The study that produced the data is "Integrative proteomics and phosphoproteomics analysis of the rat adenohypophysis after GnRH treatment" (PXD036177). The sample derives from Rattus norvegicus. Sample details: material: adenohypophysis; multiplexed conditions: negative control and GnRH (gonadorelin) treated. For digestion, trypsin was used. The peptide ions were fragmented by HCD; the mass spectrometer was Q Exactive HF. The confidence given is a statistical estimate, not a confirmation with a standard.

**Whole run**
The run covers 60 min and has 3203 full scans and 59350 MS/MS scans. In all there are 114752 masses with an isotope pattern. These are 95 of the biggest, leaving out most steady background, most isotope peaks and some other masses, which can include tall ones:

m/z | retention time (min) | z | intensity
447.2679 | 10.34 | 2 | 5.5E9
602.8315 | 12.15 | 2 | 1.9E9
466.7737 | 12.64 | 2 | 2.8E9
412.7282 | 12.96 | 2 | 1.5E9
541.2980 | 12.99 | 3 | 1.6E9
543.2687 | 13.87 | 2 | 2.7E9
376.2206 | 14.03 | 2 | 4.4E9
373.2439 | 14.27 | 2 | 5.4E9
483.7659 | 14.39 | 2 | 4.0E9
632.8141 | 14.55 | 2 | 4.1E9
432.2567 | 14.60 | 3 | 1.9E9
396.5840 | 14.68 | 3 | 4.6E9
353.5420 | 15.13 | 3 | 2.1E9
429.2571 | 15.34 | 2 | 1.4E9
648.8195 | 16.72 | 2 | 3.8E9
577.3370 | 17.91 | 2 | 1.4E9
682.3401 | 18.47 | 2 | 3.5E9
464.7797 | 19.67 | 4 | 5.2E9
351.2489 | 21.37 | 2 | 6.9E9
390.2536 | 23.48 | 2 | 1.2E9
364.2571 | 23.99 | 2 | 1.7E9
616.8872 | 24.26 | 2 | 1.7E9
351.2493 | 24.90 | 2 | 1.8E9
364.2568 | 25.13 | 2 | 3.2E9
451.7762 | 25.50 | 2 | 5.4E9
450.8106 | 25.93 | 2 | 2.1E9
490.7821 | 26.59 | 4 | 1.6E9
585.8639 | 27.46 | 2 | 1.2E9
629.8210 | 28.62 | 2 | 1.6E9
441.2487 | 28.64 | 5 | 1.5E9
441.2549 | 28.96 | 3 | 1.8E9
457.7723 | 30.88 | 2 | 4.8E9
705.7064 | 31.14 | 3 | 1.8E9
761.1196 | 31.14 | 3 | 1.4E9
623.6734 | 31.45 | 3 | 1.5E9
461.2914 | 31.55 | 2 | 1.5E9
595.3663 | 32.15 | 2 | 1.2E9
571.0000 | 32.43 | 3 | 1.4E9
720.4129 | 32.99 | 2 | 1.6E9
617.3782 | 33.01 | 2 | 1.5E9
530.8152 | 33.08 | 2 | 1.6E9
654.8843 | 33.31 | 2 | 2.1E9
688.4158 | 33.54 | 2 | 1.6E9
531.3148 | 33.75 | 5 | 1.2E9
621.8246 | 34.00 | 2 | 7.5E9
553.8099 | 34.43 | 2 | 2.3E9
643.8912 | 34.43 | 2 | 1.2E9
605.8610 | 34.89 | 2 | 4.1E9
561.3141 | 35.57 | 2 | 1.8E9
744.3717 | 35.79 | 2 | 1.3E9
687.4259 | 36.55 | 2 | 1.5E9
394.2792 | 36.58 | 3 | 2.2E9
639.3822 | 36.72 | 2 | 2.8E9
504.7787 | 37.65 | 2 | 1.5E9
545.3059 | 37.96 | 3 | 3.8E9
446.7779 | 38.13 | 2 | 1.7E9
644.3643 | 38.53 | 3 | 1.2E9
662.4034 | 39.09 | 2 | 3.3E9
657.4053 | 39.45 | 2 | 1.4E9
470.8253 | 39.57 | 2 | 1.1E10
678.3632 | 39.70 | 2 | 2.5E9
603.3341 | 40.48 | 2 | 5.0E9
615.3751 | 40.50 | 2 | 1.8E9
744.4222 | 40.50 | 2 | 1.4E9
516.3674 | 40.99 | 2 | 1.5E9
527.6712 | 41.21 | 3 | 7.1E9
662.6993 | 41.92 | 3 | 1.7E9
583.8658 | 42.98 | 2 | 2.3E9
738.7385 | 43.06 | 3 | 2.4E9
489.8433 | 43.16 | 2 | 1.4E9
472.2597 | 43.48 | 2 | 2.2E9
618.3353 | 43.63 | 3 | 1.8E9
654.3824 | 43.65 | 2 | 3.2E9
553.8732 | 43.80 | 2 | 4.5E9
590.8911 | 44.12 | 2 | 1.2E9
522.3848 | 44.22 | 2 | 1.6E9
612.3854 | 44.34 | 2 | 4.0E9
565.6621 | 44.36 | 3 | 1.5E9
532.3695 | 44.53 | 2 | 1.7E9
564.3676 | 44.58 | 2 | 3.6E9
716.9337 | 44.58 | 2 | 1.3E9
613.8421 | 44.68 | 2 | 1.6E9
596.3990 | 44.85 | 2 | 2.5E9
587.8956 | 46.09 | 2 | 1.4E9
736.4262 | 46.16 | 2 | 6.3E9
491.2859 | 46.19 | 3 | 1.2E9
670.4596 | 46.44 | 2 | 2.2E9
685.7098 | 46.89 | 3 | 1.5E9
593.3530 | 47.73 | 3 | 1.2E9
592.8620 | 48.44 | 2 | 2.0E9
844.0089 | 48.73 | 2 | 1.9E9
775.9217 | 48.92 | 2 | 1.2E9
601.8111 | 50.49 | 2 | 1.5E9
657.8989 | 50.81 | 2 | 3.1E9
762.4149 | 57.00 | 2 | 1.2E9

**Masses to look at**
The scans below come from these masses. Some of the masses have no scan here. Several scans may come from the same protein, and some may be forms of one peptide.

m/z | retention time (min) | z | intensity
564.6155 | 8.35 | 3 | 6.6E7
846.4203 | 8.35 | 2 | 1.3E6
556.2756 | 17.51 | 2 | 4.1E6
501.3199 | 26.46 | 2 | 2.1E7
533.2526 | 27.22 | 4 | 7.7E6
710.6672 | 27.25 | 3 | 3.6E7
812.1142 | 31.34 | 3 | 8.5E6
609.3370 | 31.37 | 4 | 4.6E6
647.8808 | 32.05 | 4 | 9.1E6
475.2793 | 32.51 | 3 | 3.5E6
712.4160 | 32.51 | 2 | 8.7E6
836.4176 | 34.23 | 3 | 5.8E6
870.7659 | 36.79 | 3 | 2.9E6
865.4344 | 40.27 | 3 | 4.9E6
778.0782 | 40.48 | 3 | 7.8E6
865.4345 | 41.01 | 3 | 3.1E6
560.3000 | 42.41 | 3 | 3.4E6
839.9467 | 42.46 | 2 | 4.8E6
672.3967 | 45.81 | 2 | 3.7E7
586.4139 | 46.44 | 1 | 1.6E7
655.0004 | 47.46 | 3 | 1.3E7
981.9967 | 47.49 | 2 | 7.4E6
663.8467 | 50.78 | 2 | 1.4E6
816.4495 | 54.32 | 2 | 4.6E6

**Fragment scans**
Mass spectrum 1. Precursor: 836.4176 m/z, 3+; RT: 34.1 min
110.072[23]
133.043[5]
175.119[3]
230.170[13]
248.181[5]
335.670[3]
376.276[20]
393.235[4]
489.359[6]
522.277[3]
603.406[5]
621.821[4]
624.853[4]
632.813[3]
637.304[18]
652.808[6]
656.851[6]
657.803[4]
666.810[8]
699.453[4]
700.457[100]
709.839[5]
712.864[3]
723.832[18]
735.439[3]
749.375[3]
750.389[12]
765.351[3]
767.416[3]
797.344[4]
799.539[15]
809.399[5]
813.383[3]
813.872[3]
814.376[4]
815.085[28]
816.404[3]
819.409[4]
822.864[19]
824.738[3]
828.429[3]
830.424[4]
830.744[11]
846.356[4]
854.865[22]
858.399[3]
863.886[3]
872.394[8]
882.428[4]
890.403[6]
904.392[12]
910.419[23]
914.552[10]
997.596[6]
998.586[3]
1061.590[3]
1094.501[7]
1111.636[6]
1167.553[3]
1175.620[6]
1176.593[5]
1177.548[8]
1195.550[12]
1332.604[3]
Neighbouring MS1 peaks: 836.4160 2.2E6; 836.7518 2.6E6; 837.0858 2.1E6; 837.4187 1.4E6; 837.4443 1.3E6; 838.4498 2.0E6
Putative IDs:
1. (tmt)-YEDIC(cam)PSTHNM(ox)DVPNIK(tmt) (99%)
Ions assigned:
y1 +K(tmt): 376.276
y2 +I: 489.359
y3 +N: 603.406
y4 +P: 700.457
y6 +DV: 914.552
y7 +M(ox): 1061.590
y8 +N: 1175.620
y9 2+ +H: 656.851
b1 +(tmt)-Y: 393.235
b2 +E: 522.277
b3 +D: 637.304
b4 +I: 750.389
b5 +C(cam): 910.419
b7 +PS: 1094.501
b8 +T: 1195.550
b9 +H: 1332.604
b9 2+: 666.810
b10 2+ +N: 723.832
b11 2+ +M(ox): 797.344
b12 2+ +D: 854.865
b13 2+ +V: 904.392
y7-CH4SO: 997.596
y8-CH4SO: 1111.636
y9-CH4SO 2+: 624.853
b8-H2O: 1177.548
b9-H2O 2+: 657.803
b12-NH3 2+: 846.356
a5: 882.428
a8: 1167.553
precursor-CH4SO 3+: 815.085
precursor-H2O 3+: 830.424
precursor-NH3 3+: 830.744
imm H: 110.072
imm C(cam): 133.043
cleaved tag: 230.170

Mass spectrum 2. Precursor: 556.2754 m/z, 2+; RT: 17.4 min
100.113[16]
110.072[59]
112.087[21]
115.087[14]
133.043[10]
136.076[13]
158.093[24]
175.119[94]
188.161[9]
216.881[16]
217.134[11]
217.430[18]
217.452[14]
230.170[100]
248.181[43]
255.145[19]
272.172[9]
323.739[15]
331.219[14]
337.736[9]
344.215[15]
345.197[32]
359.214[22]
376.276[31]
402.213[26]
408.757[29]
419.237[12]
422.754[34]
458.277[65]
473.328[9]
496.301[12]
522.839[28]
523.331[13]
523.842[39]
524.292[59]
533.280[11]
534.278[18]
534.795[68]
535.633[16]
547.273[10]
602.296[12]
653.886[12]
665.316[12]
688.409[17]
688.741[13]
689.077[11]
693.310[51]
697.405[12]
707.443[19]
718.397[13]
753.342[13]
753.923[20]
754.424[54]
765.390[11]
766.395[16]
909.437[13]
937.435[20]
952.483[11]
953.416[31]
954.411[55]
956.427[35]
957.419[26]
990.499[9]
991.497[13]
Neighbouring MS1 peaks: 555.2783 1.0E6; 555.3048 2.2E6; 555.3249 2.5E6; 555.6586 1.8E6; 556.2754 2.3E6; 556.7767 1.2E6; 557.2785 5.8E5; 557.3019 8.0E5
Putative IDs: not identified

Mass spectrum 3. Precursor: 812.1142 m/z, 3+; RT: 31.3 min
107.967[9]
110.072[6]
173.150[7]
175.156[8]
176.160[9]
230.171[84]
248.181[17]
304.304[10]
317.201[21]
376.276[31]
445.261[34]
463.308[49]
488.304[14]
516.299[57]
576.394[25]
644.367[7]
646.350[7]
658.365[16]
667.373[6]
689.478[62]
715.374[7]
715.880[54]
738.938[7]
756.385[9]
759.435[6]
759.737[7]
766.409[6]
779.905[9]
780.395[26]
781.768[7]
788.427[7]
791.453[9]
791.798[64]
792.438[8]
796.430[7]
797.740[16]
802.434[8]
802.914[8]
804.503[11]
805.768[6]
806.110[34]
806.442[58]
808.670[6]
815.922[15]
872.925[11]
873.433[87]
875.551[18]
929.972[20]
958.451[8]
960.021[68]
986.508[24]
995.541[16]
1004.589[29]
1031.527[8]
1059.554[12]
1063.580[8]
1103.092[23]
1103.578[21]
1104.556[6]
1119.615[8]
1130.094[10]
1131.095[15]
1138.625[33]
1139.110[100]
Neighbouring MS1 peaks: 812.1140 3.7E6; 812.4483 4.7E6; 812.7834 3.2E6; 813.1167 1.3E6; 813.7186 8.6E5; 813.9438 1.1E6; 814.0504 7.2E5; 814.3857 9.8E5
Putative IDs:
1. (tmt)-SQAPC(cam)ANK(tmt)DEADLISK(tmt) (99%)
Ions assigned:
y1 +K(tmt): 376.276
y2 +S: 463.308
y3 +I: 576.394
y4 +L: 689.478
y5 +D: 804.503
y6 +A: 875.551
y7 +E: 1004.589
y8 +D: 1119.615
y9 2+ +K(tmt): 738.938
y13 2+: 960.021
y14 2+ +A: 995.541
b1 +(tmt)-S: 317.201
b2 +Q: 445.261
b3 +A: 516.299
b8 2+: 658.365
b9 2+ +D: 715.880
b10 2+ +E: 780.395
b11 2+ +A: 815.922
b12 2+ +D: 873.433
b13 2+ +L: 929.972
b14 2+ +I: 986.508
a3: 488.304
precursor-H2O 3+: 806.110
precursor-NH3 3+: 806.442
cleaved tag: 230.171

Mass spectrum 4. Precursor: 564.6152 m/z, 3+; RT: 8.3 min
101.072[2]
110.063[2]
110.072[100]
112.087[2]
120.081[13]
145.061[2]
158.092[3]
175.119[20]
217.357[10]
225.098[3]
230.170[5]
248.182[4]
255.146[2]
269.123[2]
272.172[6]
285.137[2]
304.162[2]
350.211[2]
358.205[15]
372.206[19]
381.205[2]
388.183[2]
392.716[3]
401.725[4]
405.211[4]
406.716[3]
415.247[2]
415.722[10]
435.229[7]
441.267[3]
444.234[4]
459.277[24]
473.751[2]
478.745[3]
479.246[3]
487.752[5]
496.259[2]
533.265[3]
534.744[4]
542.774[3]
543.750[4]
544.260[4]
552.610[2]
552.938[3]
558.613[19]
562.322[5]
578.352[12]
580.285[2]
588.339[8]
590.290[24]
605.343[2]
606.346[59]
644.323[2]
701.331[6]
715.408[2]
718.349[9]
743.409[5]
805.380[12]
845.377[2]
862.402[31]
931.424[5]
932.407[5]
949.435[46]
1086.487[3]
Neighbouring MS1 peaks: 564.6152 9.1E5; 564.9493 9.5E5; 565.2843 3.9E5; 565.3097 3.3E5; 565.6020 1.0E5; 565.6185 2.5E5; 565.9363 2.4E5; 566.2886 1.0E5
Putative IDs:
1. (tmt)-QTFHSGSQGQTER (99%)
Ions assigned:
y1 +R: 175.119
y2 +E: 304.162
y3 +T: 405.211
y4 +Q: 533.265
y5 +G: 590.290
y6 +Q: 718.349
y7 +S: 805.380
y8 +G: 862.402
y9 +S: 949.435
y10 +H: 1086.487
y10 2+: 543.750
b2 +(tmt)-QT: 459.277
b3 +F: 606.346
b4 +H: 743.409
b4 2+: 372.206
b5 2+ +S: 415.722
b6 2+ +G: 444.234
b7 2+ +S: 487.752
b9 2+ +QG: 580.285
b10 2+ +Q: 644.323
y1-NH3: 158.092
y3-NH3: 388.183
y8-NH3: 845.377
y9-H2O: 931.424
y9-NH3: 932.407
y10-H2O 2+: 534.744
b2-H2O: 441.267
b3-H2O: 588.339
b5-H2O 2+: 406.716
b6-H2O 2+: 435.229
b7-H2O 2+: 478.745
b8-H2O 2+: 542.774
a3: 578.352
a4: 715.408
precursor-H2O 3+: 558.613
int(SG): 145.061
int(HS): 225.098
int(FH): 285.137
imm Q: 101.072
imm H: 110.072
imm R-NH3: 112.087
imm F: 120.081
cleaved tag: 230.170
b7-H2O 2+ isotope: 479.246

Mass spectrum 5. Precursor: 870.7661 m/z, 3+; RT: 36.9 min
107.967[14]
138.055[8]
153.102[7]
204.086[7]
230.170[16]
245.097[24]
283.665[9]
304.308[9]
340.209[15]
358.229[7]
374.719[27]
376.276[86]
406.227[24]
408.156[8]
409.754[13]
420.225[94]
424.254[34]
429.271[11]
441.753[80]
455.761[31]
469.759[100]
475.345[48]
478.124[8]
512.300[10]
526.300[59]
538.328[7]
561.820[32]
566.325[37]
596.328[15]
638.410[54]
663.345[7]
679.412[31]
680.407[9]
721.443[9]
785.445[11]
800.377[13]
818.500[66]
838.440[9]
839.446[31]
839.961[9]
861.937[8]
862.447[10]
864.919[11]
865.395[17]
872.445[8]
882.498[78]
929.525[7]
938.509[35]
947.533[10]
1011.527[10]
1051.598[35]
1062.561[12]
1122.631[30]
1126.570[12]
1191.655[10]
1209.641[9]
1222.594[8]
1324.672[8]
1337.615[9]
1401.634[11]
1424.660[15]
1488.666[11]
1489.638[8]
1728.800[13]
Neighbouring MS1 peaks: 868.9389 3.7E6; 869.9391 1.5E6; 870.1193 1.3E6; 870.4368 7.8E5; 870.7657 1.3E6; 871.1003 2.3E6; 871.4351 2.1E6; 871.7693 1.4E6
Putative IDs:
1. (tmt)-QAHLC(cam)VLASDC(cam)DEPM(ox)YVK(tmt) (99%)
Ions assigned:
y1 +K(tmt): 376.276
y2 +V: 475.345
y3 +Y: 638.410
y4 +M(ox): 785.445
y5 +P: 882.498
y5 2+: 441.753
y7 +DE: 1126.570
y9 +DC(cam): 1401.634
y10 +S: 1488.666
b1 +(tmt)-Q: 358.229
b2 +A: 429.271
b3 +H: 566.325
b3 2+: 283.665
b4 +L: 679.412
b4 2+: 340.209
b5 +C(cam): 839.446
b5 2+: 420.225
b6 +V: 938.509
b6 2+: 469.759
b7 +L: 1051.598
b7 2+: 526.300
b8 +A: 1122.631
b8 2+: 561.820
b12 2+: 800.377
b13 +E: 1728.800
y4-CH4SO: 721.443
y5-CH4SO: 818.500
y5-CH4SO 2+: 409.754
y8-CH4SO: 1222.594
y10-CH4SO: 1424.660
b9-H2O: 1191.655
b9-H2O 2+: 596.328
a3: 538.328
int(PM(ox)): 245.097
int(PM(ox)Y): 408.156
int(SDC(cam)D): 478.124
cleaved tag: 230.170

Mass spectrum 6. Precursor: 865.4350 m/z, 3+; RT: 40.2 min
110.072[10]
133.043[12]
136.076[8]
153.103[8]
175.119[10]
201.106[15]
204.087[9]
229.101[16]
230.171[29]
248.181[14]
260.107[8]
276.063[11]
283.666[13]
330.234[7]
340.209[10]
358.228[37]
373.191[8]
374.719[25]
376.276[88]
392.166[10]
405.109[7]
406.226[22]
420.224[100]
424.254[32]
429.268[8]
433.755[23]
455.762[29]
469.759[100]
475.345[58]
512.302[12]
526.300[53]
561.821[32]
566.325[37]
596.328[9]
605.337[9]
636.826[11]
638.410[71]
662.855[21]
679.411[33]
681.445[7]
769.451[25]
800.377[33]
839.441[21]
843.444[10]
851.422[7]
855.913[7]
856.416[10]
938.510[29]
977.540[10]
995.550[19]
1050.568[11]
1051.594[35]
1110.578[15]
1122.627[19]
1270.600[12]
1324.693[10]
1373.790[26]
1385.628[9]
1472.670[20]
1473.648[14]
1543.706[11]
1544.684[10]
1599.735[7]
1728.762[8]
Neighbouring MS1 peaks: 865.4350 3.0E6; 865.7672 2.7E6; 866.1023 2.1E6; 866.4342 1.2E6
Relative to scan 5, this peptide measures about 15.99 Da lighter. Recurring here: scan 5's b7, b7 2+, b8, b8 2+, b12 2+, y1, y2 and y3. Moved by the same mass, divided by the ion's charge: scan 5's y4 to 769.451, y5 2+ to 433.755, y7 to 1110.578, y9 to 1385.628, y10 to 1472.670.
Putative IDs:
1. (tmt)-QAHLC(cam)VLASDC(cam)DEPMYVK(tmt) (99%)
Ions assigned:
y1 +K(tmt): 376.276
y2 +V: 475.345
y3 +Y: 638.410
y4 +M: 769.451
y5 2+ +P: 433.755
y6 +E: 995.550
y7 +D: 1110.578
y8 +C(cam): 1270.600
y9 +D: 1385.628
y10 +S: 1472.670
y11 +A: 1543.706
b1 +(tmt)-Q: 358.228
b2 +A: 429.268
b3 +H: 566.325
b3 2+: 283.666
b4 +L: 679.411
b4 2+: 340.209
b5 +C(cam): 839.441
b5 2+: 420.224
b6 +V: 938.510
b6 2+: 469.759
b7 +L: 1051.594
b7 2+: 526.300
b8 +A: 1122.627
b8 2+: 561.821
b9 2+ +S: 605.337
b10 +D: 1324.693
b10 2+: 662.855
b12 +C(cam)D: 1599.735
b12 2+: 800.377
y6-H2O: 977.540
b9-H2O 2+: 596.328
a1: 330.234
int(PM-CO): 201.106
int(PM): 229.101
int(C(cam)V): 260.107
int(DC(cam)): 276.063
int(LC(cam)V): 373.191
int(PMY): 392.166
int(C(cam)DE): 405.109
imm H: 110.072
imm C(cam): 133.043
imm Y: 136.076
cleaved tag: 230.171

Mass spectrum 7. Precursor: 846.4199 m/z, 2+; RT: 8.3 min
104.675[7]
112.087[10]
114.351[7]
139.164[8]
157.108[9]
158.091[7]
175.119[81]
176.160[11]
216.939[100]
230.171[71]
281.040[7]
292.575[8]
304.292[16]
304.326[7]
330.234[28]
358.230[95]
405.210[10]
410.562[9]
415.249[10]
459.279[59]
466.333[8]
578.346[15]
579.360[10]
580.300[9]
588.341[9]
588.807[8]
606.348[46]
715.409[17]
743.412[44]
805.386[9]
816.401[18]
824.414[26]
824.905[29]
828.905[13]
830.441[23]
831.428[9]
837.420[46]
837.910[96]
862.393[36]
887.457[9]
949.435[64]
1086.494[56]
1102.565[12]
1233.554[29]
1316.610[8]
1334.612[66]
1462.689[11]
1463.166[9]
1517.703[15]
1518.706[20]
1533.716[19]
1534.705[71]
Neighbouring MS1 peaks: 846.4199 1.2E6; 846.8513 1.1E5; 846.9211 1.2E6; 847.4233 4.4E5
The same neutral mass as scan 4, at another charge and at about the same time. The peaks in common include scan 4's b3, b4, y1, y3, y7, y8, y9 and y10.
Putative IDs:
1. (tmt)-QTFHSGSQGQTER (99%)
Ions assigned:
y1 +R: 175.119
y3 +TE: 405.210
y7: 805.386
y8 +G: 862.393
y9 +S: 949.435
y10 +H: 1086.494
y11 +F: 1233.554
y12 +T: 1334.612
b1 +(tmt)-Q: 358.230
b2 +T: 459.279
b3 +F: 606.348
b4 +H: 743.412
b5 +S: 830.441
b6 +G: 887.457
b8 +SQ: 1102.565
b12: 1517.703
y1-H2O: 157.108
y1-NH3: 158.091
y12-H2O: 1316.610
b3-H2O: 588.341
a1: 330.234
a3: 578.346
a4: 715.409
precursor-H2O 2+: 837.420
precursor-NH3 2+: 837.910
imm R-NH3: 112.087
cleaved tag: 230.171
b12 isotope: 1518.706

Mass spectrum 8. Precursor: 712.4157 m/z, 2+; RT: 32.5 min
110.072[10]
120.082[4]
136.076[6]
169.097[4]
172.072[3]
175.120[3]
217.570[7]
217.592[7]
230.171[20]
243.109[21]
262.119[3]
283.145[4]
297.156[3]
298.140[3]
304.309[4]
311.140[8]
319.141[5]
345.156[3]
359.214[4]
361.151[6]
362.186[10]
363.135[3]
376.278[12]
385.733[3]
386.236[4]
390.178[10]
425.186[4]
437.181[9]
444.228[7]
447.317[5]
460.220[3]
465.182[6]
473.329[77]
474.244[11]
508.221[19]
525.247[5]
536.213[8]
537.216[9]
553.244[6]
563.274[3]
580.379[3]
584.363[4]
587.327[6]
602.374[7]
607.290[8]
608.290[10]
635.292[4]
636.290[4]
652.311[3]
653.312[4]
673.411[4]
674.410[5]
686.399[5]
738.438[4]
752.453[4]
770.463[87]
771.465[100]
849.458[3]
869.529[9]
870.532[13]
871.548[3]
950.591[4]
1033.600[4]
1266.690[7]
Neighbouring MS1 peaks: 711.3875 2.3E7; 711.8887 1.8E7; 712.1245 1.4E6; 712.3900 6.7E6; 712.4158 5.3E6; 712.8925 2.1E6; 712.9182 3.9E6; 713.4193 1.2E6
Putative IDs:
1. (tmt)-EDLVYQAK(tmt) (90%)
Ions assigned:
y1 +K(tmt): 376.278
y2 +A: 447.317
y4 +YQ: 738.438
y6 +LV: 950.591
b1 +(tmt)-E: 359.214
b2 +D: 474.244
b3 +L: 587.327
b4 +V: 686.399
b5 +Y: 849.458
imm Y: 136.076
cleaved tag: 230.171

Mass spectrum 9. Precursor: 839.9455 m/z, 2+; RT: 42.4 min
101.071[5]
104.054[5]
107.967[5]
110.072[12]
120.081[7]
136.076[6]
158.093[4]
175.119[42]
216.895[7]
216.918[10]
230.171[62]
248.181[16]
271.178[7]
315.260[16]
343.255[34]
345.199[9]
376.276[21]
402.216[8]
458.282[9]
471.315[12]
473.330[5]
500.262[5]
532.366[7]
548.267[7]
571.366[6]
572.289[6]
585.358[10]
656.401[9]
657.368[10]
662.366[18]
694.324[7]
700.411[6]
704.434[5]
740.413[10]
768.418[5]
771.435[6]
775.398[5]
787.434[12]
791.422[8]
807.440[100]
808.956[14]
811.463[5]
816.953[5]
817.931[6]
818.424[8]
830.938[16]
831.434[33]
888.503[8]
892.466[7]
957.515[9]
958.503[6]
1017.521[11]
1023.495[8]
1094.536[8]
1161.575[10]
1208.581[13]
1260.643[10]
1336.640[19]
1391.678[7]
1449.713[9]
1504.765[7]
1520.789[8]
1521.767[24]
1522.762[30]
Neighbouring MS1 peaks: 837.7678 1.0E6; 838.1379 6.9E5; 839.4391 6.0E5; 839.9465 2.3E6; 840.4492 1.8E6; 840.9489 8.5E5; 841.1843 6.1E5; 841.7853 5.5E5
Putative IDs:
1. (tmt)-LQNAMTESGVMLR (99%)
Ions assigned:
y1 +R: 175.119
y6: 662.366
y7 +E: 791.422
y8 +T: 892.466
y9 +M: 1023.495
y10 +A: 1094.536
y11 +N: 1208.581
y12 +Q: 1336.640
b1 +(tmt)-L: 343.255
b2 +Q: 471.315
b3 +N: 585.358
b4 +A: 656.401
b5 +M: 787.434
b7 +TE: 1017.521
b9 +SG: 1161.575
b10 +V: 1260.643
b11 +M: 1391.678
b12 +L: 1504.765
y1-NH3: 158.093
y2-NH3: 271.178
y3-NH3: 402.216
a1: 315.260
precursor-H2O 2+: 830.938
precursor-NH3 2+: 831.434
imm Q: 101.071
imm M: 104.054
cleaved tag: 230.171

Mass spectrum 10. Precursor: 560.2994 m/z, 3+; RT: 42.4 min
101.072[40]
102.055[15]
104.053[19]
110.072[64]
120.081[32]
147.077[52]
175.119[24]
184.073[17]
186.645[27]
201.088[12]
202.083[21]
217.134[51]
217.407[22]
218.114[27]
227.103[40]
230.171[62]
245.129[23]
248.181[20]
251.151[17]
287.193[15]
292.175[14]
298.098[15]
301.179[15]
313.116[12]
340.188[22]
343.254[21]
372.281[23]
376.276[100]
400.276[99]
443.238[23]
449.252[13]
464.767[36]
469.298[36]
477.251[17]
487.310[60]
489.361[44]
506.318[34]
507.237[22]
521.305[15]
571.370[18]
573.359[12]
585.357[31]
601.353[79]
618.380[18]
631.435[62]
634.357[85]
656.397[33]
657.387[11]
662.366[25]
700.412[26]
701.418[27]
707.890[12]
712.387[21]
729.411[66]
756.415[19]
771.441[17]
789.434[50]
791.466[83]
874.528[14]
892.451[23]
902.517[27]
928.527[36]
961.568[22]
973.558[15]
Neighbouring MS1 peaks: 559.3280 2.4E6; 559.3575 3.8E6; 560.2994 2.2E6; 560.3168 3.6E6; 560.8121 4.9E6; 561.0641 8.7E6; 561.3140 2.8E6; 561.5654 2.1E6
The same neutral mass as scan 9, at another charge and at about the same time. Shared peaks include that scan's b1, b3, b4, y1, y6 and y8.
Putative IDs:
1. (tmt)-LQNAMTESGVMLR (90%)
Ions assigned:
y1 +R: 175.119
y6: 662.366
y8 +TE: 892.451
b1 +(tmt)-L: 343.254
b3 +QN: 585.357
b4 +A: 656.397
imm Q: 101.072
imm E: 102.055
imm M: 104.053
cleaved tag: 230.171
Probable co-eluting peptide: (tmt)-GISNQPFPELHC(cam)AALK(tmt) (4+), giving y1 376.276, b2 400.276, b3 487.310, y2 489.361, b4 601.353, y4 631.435, b5 729.411, y5 791.466, y6 928.527

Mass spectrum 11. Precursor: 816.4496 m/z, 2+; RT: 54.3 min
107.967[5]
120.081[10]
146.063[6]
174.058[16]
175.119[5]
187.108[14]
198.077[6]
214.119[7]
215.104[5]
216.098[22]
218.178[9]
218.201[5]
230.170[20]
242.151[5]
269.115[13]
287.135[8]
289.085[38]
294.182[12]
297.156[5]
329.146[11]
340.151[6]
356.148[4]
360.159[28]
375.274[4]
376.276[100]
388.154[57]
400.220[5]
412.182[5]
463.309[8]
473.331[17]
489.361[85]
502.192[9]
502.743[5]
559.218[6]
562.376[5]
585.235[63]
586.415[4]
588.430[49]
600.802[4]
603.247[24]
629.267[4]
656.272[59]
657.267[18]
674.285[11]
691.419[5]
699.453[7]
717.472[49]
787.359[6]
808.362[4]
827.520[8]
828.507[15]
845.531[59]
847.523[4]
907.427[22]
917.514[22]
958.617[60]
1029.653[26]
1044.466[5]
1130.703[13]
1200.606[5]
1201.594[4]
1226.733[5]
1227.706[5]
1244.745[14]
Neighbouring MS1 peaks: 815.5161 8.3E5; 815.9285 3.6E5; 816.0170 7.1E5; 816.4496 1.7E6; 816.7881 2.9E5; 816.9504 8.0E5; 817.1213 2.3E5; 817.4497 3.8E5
Putative IDs:
1. (ac)-MDVNTALQEVLK(tmt) (99%)
Ions assigned:
y1 +K(tmt): 376.276
y2 +L: 489.361
y3 +V: 588.430
y4 +E: 717.472
y5 +Q: 845.531
y6 +L: 958.617
y7 +A: 1029.653
y8 +T: 1130.703
y9 +N: 1244.745
b1 +(ac)-M: 174.058
b2 +D: 289.085
b3 +V: 388.154
b5 +NT: 603.247
b6 +A: 674.285
b9 +LQE: 1044.466
y5-H2O: 827.520
y5-NH3: 828.507
y9-H2O: 1226.733
y9-NH3: 1227.706
b5-H2O: 585.235
b6-H2O: 656.272
a1: 146.063
a3: 360.159
int(DV-CO): 187.108
int(VN): 214.119
int(DV): 215.104
int(NT): 216.098
int(LQ): 242.151
int(NTA): 287.135
int(DVN): 329.146
int(NTAL): 400.220
cleaved tag: 230.170

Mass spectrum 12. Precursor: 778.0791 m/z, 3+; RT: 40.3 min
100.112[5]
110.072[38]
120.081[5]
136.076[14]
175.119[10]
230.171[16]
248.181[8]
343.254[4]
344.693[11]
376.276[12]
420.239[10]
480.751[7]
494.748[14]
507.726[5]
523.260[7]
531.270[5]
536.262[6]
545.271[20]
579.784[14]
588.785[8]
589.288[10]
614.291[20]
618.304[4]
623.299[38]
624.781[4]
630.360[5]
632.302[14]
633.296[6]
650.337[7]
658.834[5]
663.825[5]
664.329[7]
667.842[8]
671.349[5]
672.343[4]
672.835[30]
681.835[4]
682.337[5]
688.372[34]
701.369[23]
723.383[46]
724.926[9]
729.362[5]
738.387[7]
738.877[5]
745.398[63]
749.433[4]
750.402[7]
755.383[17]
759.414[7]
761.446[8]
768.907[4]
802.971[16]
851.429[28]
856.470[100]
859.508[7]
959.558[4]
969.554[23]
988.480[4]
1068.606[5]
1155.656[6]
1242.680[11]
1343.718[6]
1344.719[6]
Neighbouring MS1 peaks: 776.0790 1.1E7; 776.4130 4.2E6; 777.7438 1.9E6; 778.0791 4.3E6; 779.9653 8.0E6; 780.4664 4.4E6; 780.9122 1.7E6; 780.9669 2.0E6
Putative IDs:
1. (tmt)-QC(cam)AVYHTSSVLPAPPFTAR as its M+1 isotope (99%)
Ions assigned:
y1 +R: 175.119
y6 2+: 344.693
y7 +A: 759.414
y8 +P: 856.470
y9 +L: 969.554
y10 +V: 1068.606
y11 +S: 1155.656
y12 +S: 1242.680
y13 +T: 1343.718
b3 +(tmt)-QC(cam)A: 589.288
b4 +V: 688.372
b5 +Y: 851.429
b6 +H: 988.480
b6 2+: 494.748
b7 2+ +T: 545.271
b8 2+ +S: 588.785
b9 2+ +S: 632.302
b10 2+ +V: 681.835
b11 2+ +L: 738.387
b4-NH3: 671.349
b7-H2O 2+: 536.262
b8-H2O 2+: 579.784
b9-H2O 2+: 623.299
b10-H2O 2+: 672.835
b11-H2O 2+: 729.362
imm H: 110.072
imm F: 120.081
imm Y: 136.076
cleaved tag: 230.171
b10 2+ isotope: 682.337
y13 isotope: 1344.719

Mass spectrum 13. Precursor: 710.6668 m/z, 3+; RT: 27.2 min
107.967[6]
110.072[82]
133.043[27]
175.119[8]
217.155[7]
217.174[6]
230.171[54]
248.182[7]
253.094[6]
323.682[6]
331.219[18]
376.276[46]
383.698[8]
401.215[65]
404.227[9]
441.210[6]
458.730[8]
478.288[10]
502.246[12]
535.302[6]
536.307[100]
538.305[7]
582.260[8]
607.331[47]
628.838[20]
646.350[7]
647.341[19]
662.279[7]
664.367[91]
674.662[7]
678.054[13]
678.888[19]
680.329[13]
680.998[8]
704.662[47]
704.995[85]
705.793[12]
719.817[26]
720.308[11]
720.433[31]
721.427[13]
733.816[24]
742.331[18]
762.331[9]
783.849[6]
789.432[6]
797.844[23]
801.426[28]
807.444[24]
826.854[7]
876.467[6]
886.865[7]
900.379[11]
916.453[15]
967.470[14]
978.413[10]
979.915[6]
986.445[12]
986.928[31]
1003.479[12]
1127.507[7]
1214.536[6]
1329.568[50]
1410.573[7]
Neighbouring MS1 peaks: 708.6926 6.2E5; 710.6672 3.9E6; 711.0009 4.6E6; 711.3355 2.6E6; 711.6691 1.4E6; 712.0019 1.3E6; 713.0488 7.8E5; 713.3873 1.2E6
Putative IDs:
1. (tmt)-TFEISC(cam)C(cam)SDHQC(cam)K(tmt) (99%)
Ions assigned:
y1 +K(tmt): 376.276
y2 +C(cam): 536.307
y3 +Q: 664.367
y4 +H: 801.426
y4 2+: 401.215
y5 +D: 916.453
y5 2+: 458.730
y6 +S: 1003.479
y6 2+: 502.246
y7 2+ +C(cam): 582.260
y8 2+ +C(cam): 662.279
y9 +S: 1410.573
y9 2+: 705.793
y10 2+ +I: 762.331
y11 2+ +E: 826.854
y12 2+ +F: 900.379
b1 +(tmt)-T: 331.219
b2 +F: 478.288
b3 +E: 607.331
b5 +IS: 807.444
b6 +C(cam): 967.470
b7 +C(cam): 1127.507
b8 +S: 1214.536
b9 +D: 1329.568
b10 2+ +H: 733.816
b11 2+ +Q: 797.844
y3-NH3: 647.341
y6-NH3: 986.445
b5-H2O: 789.432
precursor-H2O 3+: 704.662
precursor-NH3 3+: 704.995
int(DH): 253.094
imm H: 110.072
imm C(cam): 133.043
cleaved tag: 230.171

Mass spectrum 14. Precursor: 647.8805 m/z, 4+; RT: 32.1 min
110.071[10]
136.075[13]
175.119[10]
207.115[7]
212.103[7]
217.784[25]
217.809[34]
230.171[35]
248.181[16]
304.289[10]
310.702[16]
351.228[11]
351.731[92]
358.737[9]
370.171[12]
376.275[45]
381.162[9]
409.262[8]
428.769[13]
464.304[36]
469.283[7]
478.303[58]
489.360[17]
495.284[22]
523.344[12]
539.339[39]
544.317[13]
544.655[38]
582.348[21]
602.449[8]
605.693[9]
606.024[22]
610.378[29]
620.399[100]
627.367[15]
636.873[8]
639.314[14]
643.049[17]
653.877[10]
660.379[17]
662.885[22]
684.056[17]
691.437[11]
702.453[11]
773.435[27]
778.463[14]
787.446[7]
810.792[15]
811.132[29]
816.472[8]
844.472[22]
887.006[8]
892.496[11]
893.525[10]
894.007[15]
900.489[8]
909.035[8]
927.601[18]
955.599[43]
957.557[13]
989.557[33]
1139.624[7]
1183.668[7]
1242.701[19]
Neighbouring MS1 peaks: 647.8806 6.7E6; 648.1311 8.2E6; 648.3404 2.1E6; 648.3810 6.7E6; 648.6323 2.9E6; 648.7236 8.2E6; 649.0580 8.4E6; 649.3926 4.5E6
Putative IDs:
1. (tmt)-K(tmt)ETAC(cam)K(tmt)PEIAYAYK(tmt) (99%)
Ions assigned:
y1 +K(tmt): 376.275
y2 +Y: 539.339
y3 +A: 610.378
y4 +Y: 773.435
y5 +A: 844.472
y6 +I: 957.557
y8 +PE: 1183.668
b2 2+ +(tmt)-K(tmt)E: 358.737
b3 2+ +T: 409.262
b6 3+ +AC(cam)K(tmt): 469.283
b8 2+ +PE: 816.472
b8 3+: 544.655
b9 3+ +I: 582.348
b10 3+ +A: 606.024
b11 3+ +Y: 660.379
b12 3+ +A: 684.056
imm Y: 136.075
cleaved tag: 230.171
Probable co-eluting peptide: (tmt)-K(tmt)DPGVPNSAPFK(tmt) (3+), giving y2 523.344, y3 620.399, y4 691.437, b2 702.453, y5 778.463, b5 955.599, y7 989.557, y10 1242.701

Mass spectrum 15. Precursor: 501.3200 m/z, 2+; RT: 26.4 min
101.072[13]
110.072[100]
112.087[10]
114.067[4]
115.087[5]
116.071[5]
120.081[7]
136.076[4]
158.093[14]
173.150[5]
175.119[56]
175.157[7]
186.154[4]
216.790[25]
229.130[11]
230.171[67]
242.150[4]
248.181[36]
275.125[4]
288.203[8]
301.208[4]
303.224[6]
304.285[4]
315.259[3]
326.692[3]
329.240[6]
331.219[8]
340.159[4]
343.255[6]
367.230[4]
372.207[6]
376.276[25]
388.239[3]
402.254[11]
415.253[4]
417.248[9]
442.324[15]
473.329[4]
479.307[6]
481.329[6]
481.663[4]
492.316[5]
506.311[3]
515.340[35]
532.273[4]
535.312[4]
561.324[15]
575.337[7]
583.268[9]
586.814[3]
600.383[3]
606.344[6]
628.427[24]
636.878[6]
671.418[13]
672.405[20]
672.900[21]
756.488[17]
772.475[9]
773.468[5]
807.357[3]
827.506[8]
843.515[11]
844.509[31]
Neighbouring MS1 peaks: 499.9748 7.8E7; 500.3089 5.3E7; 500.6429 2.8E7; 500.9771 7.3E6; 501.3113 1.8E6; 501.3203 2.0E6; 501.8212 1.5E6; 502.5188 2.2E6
Putative IDs:
1. (tmt)-TALLQAR (70%)
Ions assigned:
y1 +R: 175.119
y5: 600.383
y6 +A: 671.418
b1 +(tmt)-T: 331.219
b2 +A: 402.254
b3 +L: 515.340
b4 +L: 628.427
b5 +Q: 756.488
b6 +A: 827.506
y1-NH3: 158.093
y2-NH3: 229.130
a1: 303.224
precursor-H2O 2+: 492.316
imm Q: 101.072
imm R-NH3: 112.087
cleaved tag: 230.171

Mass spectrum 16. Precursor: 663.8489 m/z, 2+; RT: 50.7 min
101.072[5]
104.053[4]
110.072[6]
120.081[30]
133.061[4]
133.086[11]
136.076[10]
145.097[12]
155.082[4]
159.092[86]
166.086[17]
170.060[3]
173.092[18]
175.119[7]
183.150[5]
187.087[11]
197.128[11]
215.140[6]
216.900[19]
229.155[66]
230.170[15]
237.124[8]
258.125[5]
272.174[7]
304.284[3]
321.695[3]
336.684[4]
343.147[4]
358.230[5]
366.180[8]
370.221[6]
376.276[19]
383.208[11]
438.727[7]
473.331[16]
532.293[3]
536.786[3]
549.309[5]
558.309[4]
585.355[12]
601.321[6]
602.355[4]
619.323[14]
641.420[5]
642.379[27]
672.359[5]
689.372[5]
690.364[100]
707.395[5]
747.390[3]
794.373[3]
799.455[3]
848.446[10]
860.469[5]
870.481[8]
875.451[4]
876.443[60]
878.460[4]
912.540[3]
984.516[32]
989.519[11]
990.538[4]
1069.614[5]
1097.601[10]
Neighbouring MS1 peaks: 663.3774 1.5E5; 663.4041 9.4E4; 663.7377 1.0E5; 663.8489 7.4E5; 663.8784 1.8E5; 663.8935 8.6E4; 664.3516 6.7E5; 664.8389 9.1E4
Putative IDs:
1. (tmt)-GASSSAWLTAF (99%)
Ions assigned:
y1 +F: 166.086
y2 +A: 237.124
b2 +(tmt)-GA: 358.230
b4 +SS: 532.293
b5 +S: 619.323
b6 +A: 690.364
b7 +W: 876.443
b8 +L: 989.519
b5-H2O: 601.321
b6-H2O: 672.359
a7: 848.446
int(TA-CO): 145.097
int(TA-H2O): 155.082
int(TA): 173.092
int(LT-H2O): 197.128
int(LT): 215.140
int(AW): 258.125
imm F: 120.081
imm W: 159.092
cleaved tag: 230.170

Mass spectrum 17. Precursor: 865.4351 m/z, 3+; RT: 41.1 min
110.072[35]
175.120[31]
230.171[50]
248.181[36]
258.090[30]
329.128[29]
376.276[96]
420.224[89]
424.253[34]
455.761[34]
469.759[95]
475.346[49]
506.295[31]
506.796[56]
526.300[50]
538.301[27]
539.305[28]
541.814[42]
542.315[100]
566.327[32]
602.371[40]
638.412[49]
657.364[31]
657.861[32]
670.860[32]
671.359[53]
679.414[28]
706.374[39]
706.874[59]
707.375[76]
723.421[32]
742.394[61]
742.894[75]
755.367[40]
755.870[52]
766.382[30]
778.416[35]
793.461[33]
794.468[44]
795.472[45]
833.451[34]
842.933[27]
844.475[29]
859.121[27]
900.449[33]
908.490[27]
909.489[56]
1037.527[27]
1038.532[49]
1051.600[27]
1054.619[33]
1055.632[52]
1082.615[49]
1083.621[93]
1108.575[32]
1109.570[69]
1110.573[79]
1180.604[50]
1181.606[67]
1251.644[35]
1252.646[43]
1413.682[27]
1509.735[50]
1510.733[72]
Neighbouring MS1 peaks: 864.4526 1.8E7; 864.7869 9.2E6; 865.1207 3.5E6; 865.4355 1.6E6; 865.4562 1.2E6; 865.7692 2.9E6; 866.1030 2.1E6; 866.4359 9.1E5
The same precursor as scan 6. The peaks in common include that scan's b5 2+, b6 2+, b7, b7 2+, y1, y2, y3 and y7.
Putative IDs:
1. (tmt)-QAHLC(cam)VLASDC(cam)DEPMYVK(tmt) (99%)
Ions assigned:
y1 +K(tmt): 376.276
y2 +V: 475.346
y3 +Y: 638.412
y7: 1110.573
b3 +(tmt)-QAH: 566.327
b4 +L: 679.414
b5 2+ +C(cam): 420.224
b6 2+ +V: 469.759
b7 +L: 1051.600
b7 2+: 526.300
imm H: 110.072
cleaved tag: 230.171

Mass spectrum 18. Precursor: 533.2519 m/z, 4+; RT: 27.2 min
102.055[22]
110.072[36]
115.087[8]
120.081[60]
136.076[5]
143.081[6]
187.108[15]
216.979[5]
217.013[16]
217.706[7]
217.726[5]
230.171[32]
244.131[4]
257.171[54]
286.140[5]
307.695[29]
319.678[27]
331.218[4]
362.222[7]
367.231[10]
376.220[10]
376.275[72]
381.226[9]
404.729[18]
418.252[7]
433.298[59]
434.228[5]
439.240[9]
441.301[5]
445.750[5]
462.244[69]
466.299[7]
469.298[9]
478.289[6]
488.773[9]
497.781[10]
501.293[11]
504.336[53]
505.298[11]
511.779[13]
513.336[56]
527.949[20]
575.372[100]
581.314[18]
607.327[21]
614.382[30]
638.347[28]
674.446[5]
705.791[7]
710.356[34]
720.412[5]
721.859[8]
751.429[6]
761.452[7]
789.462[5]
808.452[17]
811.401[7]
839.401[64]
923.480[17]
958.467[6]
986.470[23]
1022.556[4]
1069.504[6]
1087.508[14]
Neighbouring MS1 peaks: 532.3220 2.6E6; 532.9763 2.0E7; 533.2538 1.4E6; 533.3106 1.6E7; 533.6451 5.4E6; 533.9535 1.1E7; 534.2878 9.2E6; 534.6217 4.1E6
Same neutral mass as scan 13, in a different charge state and at about the same time. Shared peaks include scan 13's b1, b2, b3, y1 and y9 2+.
Putative IDs:
1. (tmt)-TFEISC(cam)C(cam)SDHQC(cam)K(tmt) (90%)
Ions assigned:
y1 +K(tmt): 376.275
y9 2+: 705.791
b1 +(tmt)-T: 331.218
b2 +F: 478.289
b3 +E: 607.327
b4 +I: 720.412
imm E: 102.055
imm H: 110.072
imm F: 120.081
cleaved tag: 230.171

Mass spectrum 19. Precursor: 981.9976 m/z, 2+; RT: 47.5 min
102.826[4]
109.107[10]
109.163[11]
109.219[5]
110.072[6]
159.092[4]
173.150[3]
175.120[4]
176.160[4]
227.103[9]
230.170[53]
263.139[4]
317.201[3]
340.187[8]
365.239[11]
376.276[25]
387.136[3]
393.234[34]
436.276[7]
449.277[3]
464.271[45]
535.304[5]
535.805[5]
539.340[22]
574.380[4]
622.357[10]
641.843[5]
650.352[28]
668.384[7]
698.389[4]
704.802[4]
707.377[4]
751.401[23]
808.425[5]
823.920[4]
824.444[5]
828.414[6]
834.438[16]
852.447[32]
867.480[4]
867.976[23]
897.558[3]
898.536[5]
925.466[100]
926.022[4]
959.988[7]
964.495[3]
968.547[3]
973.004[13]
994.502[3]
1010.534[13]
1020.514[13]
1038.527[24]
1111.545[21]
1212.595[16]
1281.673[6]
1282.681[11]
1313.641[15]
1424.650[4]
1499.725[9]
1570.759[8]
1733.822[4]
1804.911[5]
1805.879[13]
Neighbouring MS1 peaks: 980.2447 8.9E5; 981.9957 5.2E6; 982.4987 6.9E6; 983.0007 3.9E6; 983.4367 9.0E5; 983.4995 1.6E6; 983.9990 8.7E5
Putative IDs:
1. (tmt)-YAWTTWPC(cam)EYK(tmt) (99%)
Ions assigned:
y1 +K(tmt): 376.276
y2 +Y: 539.340
y3 +E: 668.384
y4 +C(cam): 828.414
y5 +P: 925.466
y6 +W: 1111.545
y7 +T: 1212.595
y8 +T: 1313.641
y9 +W: 1499.725
y10 +A: 1570.759
b1 +(tmt)-Y: 393.234
b2 +A: 464.271
b3 +W: 650.352
b4 +T: 751.401
b5 +T: 852.447
b6 +W: 1038.527
b9 +PC(cam)E: 1424.650
b5-H2O: 834.438
b6-H2O: 1020.514
a1: 365.239
a2: 436.276
a3: 622.357
a6: 1010.534
int(PC(cam)E): 387.136
imm W: 159.092
cleaved tag: 230.170

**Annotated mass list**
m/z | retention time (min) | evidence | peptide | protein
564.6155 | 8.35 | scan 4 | (tmt)-QTFHSGSQGQTER | Siae
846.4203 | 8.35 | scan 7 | (tmt)-QTFHSGSQGQTER | Siae
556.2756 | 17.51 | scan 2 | not assigned | -
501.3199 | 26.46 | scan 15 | (tmt)-TALLQAR (uncertain) | -
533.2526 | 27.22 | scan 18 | (tmt)-TFEISC(cam)C(cam)SDHQC(cam)K(tmt) | Siae
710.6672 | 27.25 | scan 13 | (tmt)-TFEISC(cam)C(cam)SDHQC(cam)K(tmt) | Siae
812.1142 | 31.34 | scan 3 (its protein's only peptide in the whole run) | (tmt)-SQAPC(cam)ANK(tmt)DEADLISK(tmt) | Tmem209 (rests on one peptide)
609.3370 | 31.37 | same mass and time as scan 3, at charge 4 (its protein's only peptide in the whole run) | (tmt)-SQAPC(cam)ANK(tmt)DEADLISK(tmt) | Tmem209 (rests on one peptide)
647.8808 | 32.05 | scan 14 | (tmt)-K(tmt)ETAC(cam)K(tmt)PEIAYAYK(tmt) | C5
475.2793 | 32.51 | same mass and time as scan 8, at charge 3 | (tmt)-EDLVYQAK(tmt) | Ywhae
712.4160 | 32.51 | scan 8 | (tmt)-EDLVYQAK(tmt) | Ywhae
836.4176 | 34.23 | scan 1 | (tmt)-YEDIC(cam)PSTHNM(ox)DVPNIK(tmt) | Eif5a
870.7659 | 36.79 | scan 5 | (tmt)-QAHLC(cam)VLASDC(cam)DEPM(ox)YVK(tmt) | Rps12 (or a close relative)
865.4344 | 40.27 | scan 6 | (tmt)-QAHLC(cam)VLASDC(cam)DEPMYVK(tmt) | Rps12 (or a close relative)
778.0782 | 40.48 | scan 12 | (tmt)-QC(cam)AVYHTSSVLPAPPFTAR as its M+1 isotope | Siae
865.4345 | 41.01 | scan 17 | (tmt)-QAHLC(cam)VLASDC(cam)DEPMYVK(tmt) | Rps12 (or a close relative)
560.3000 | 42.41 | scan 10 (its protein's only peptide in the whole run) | (tmt)-LQNAMTESGVMLR | Mrpl18 (rests on one peptide)
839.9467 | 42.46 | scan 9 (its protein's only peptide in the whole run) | (tmt)-LQNAMTESGVMLR | Mrpl18 (rests on one peptide)
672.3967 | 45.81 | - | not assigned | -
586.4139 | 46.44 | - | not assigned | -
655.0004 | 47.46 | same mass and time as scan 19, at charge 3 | (tmt)-YAWTTWPC(cam)EYK(tmt) | Siae
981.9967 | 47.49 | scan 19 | (tmt)-YAWTTWPC(cam)EYK(tmt) | Siae
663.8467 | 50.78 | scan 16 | (tmt)-GASSSAWLTAF | C5
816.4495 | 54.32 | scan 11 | (ac)-MDVNTALQEVLK(tmt) | Rps12

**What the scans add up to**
- Scans 4, 7, 12, 13, 18 and 19: 4 peptides of Sialate O-acetylesterase (Siae, A0A0A0MY22). These scans cover residues 329-341, 465-477 and 507-536 of its 542 residues.
- Scans 5, 6, 11 and 17: 2 peptides of Small ribosomal subunit protein eS12 (Rps12, P63324). These scans cover residues 12-23 and 46-63 of its 132 residues. 1 of the peptides could also come from a close relative.
- Scans 14 and 16: 2 peptides of Complement C5 (C5, P08650). These scans cover residues 1075-1085 and 1553-1566 of its 1681 residues.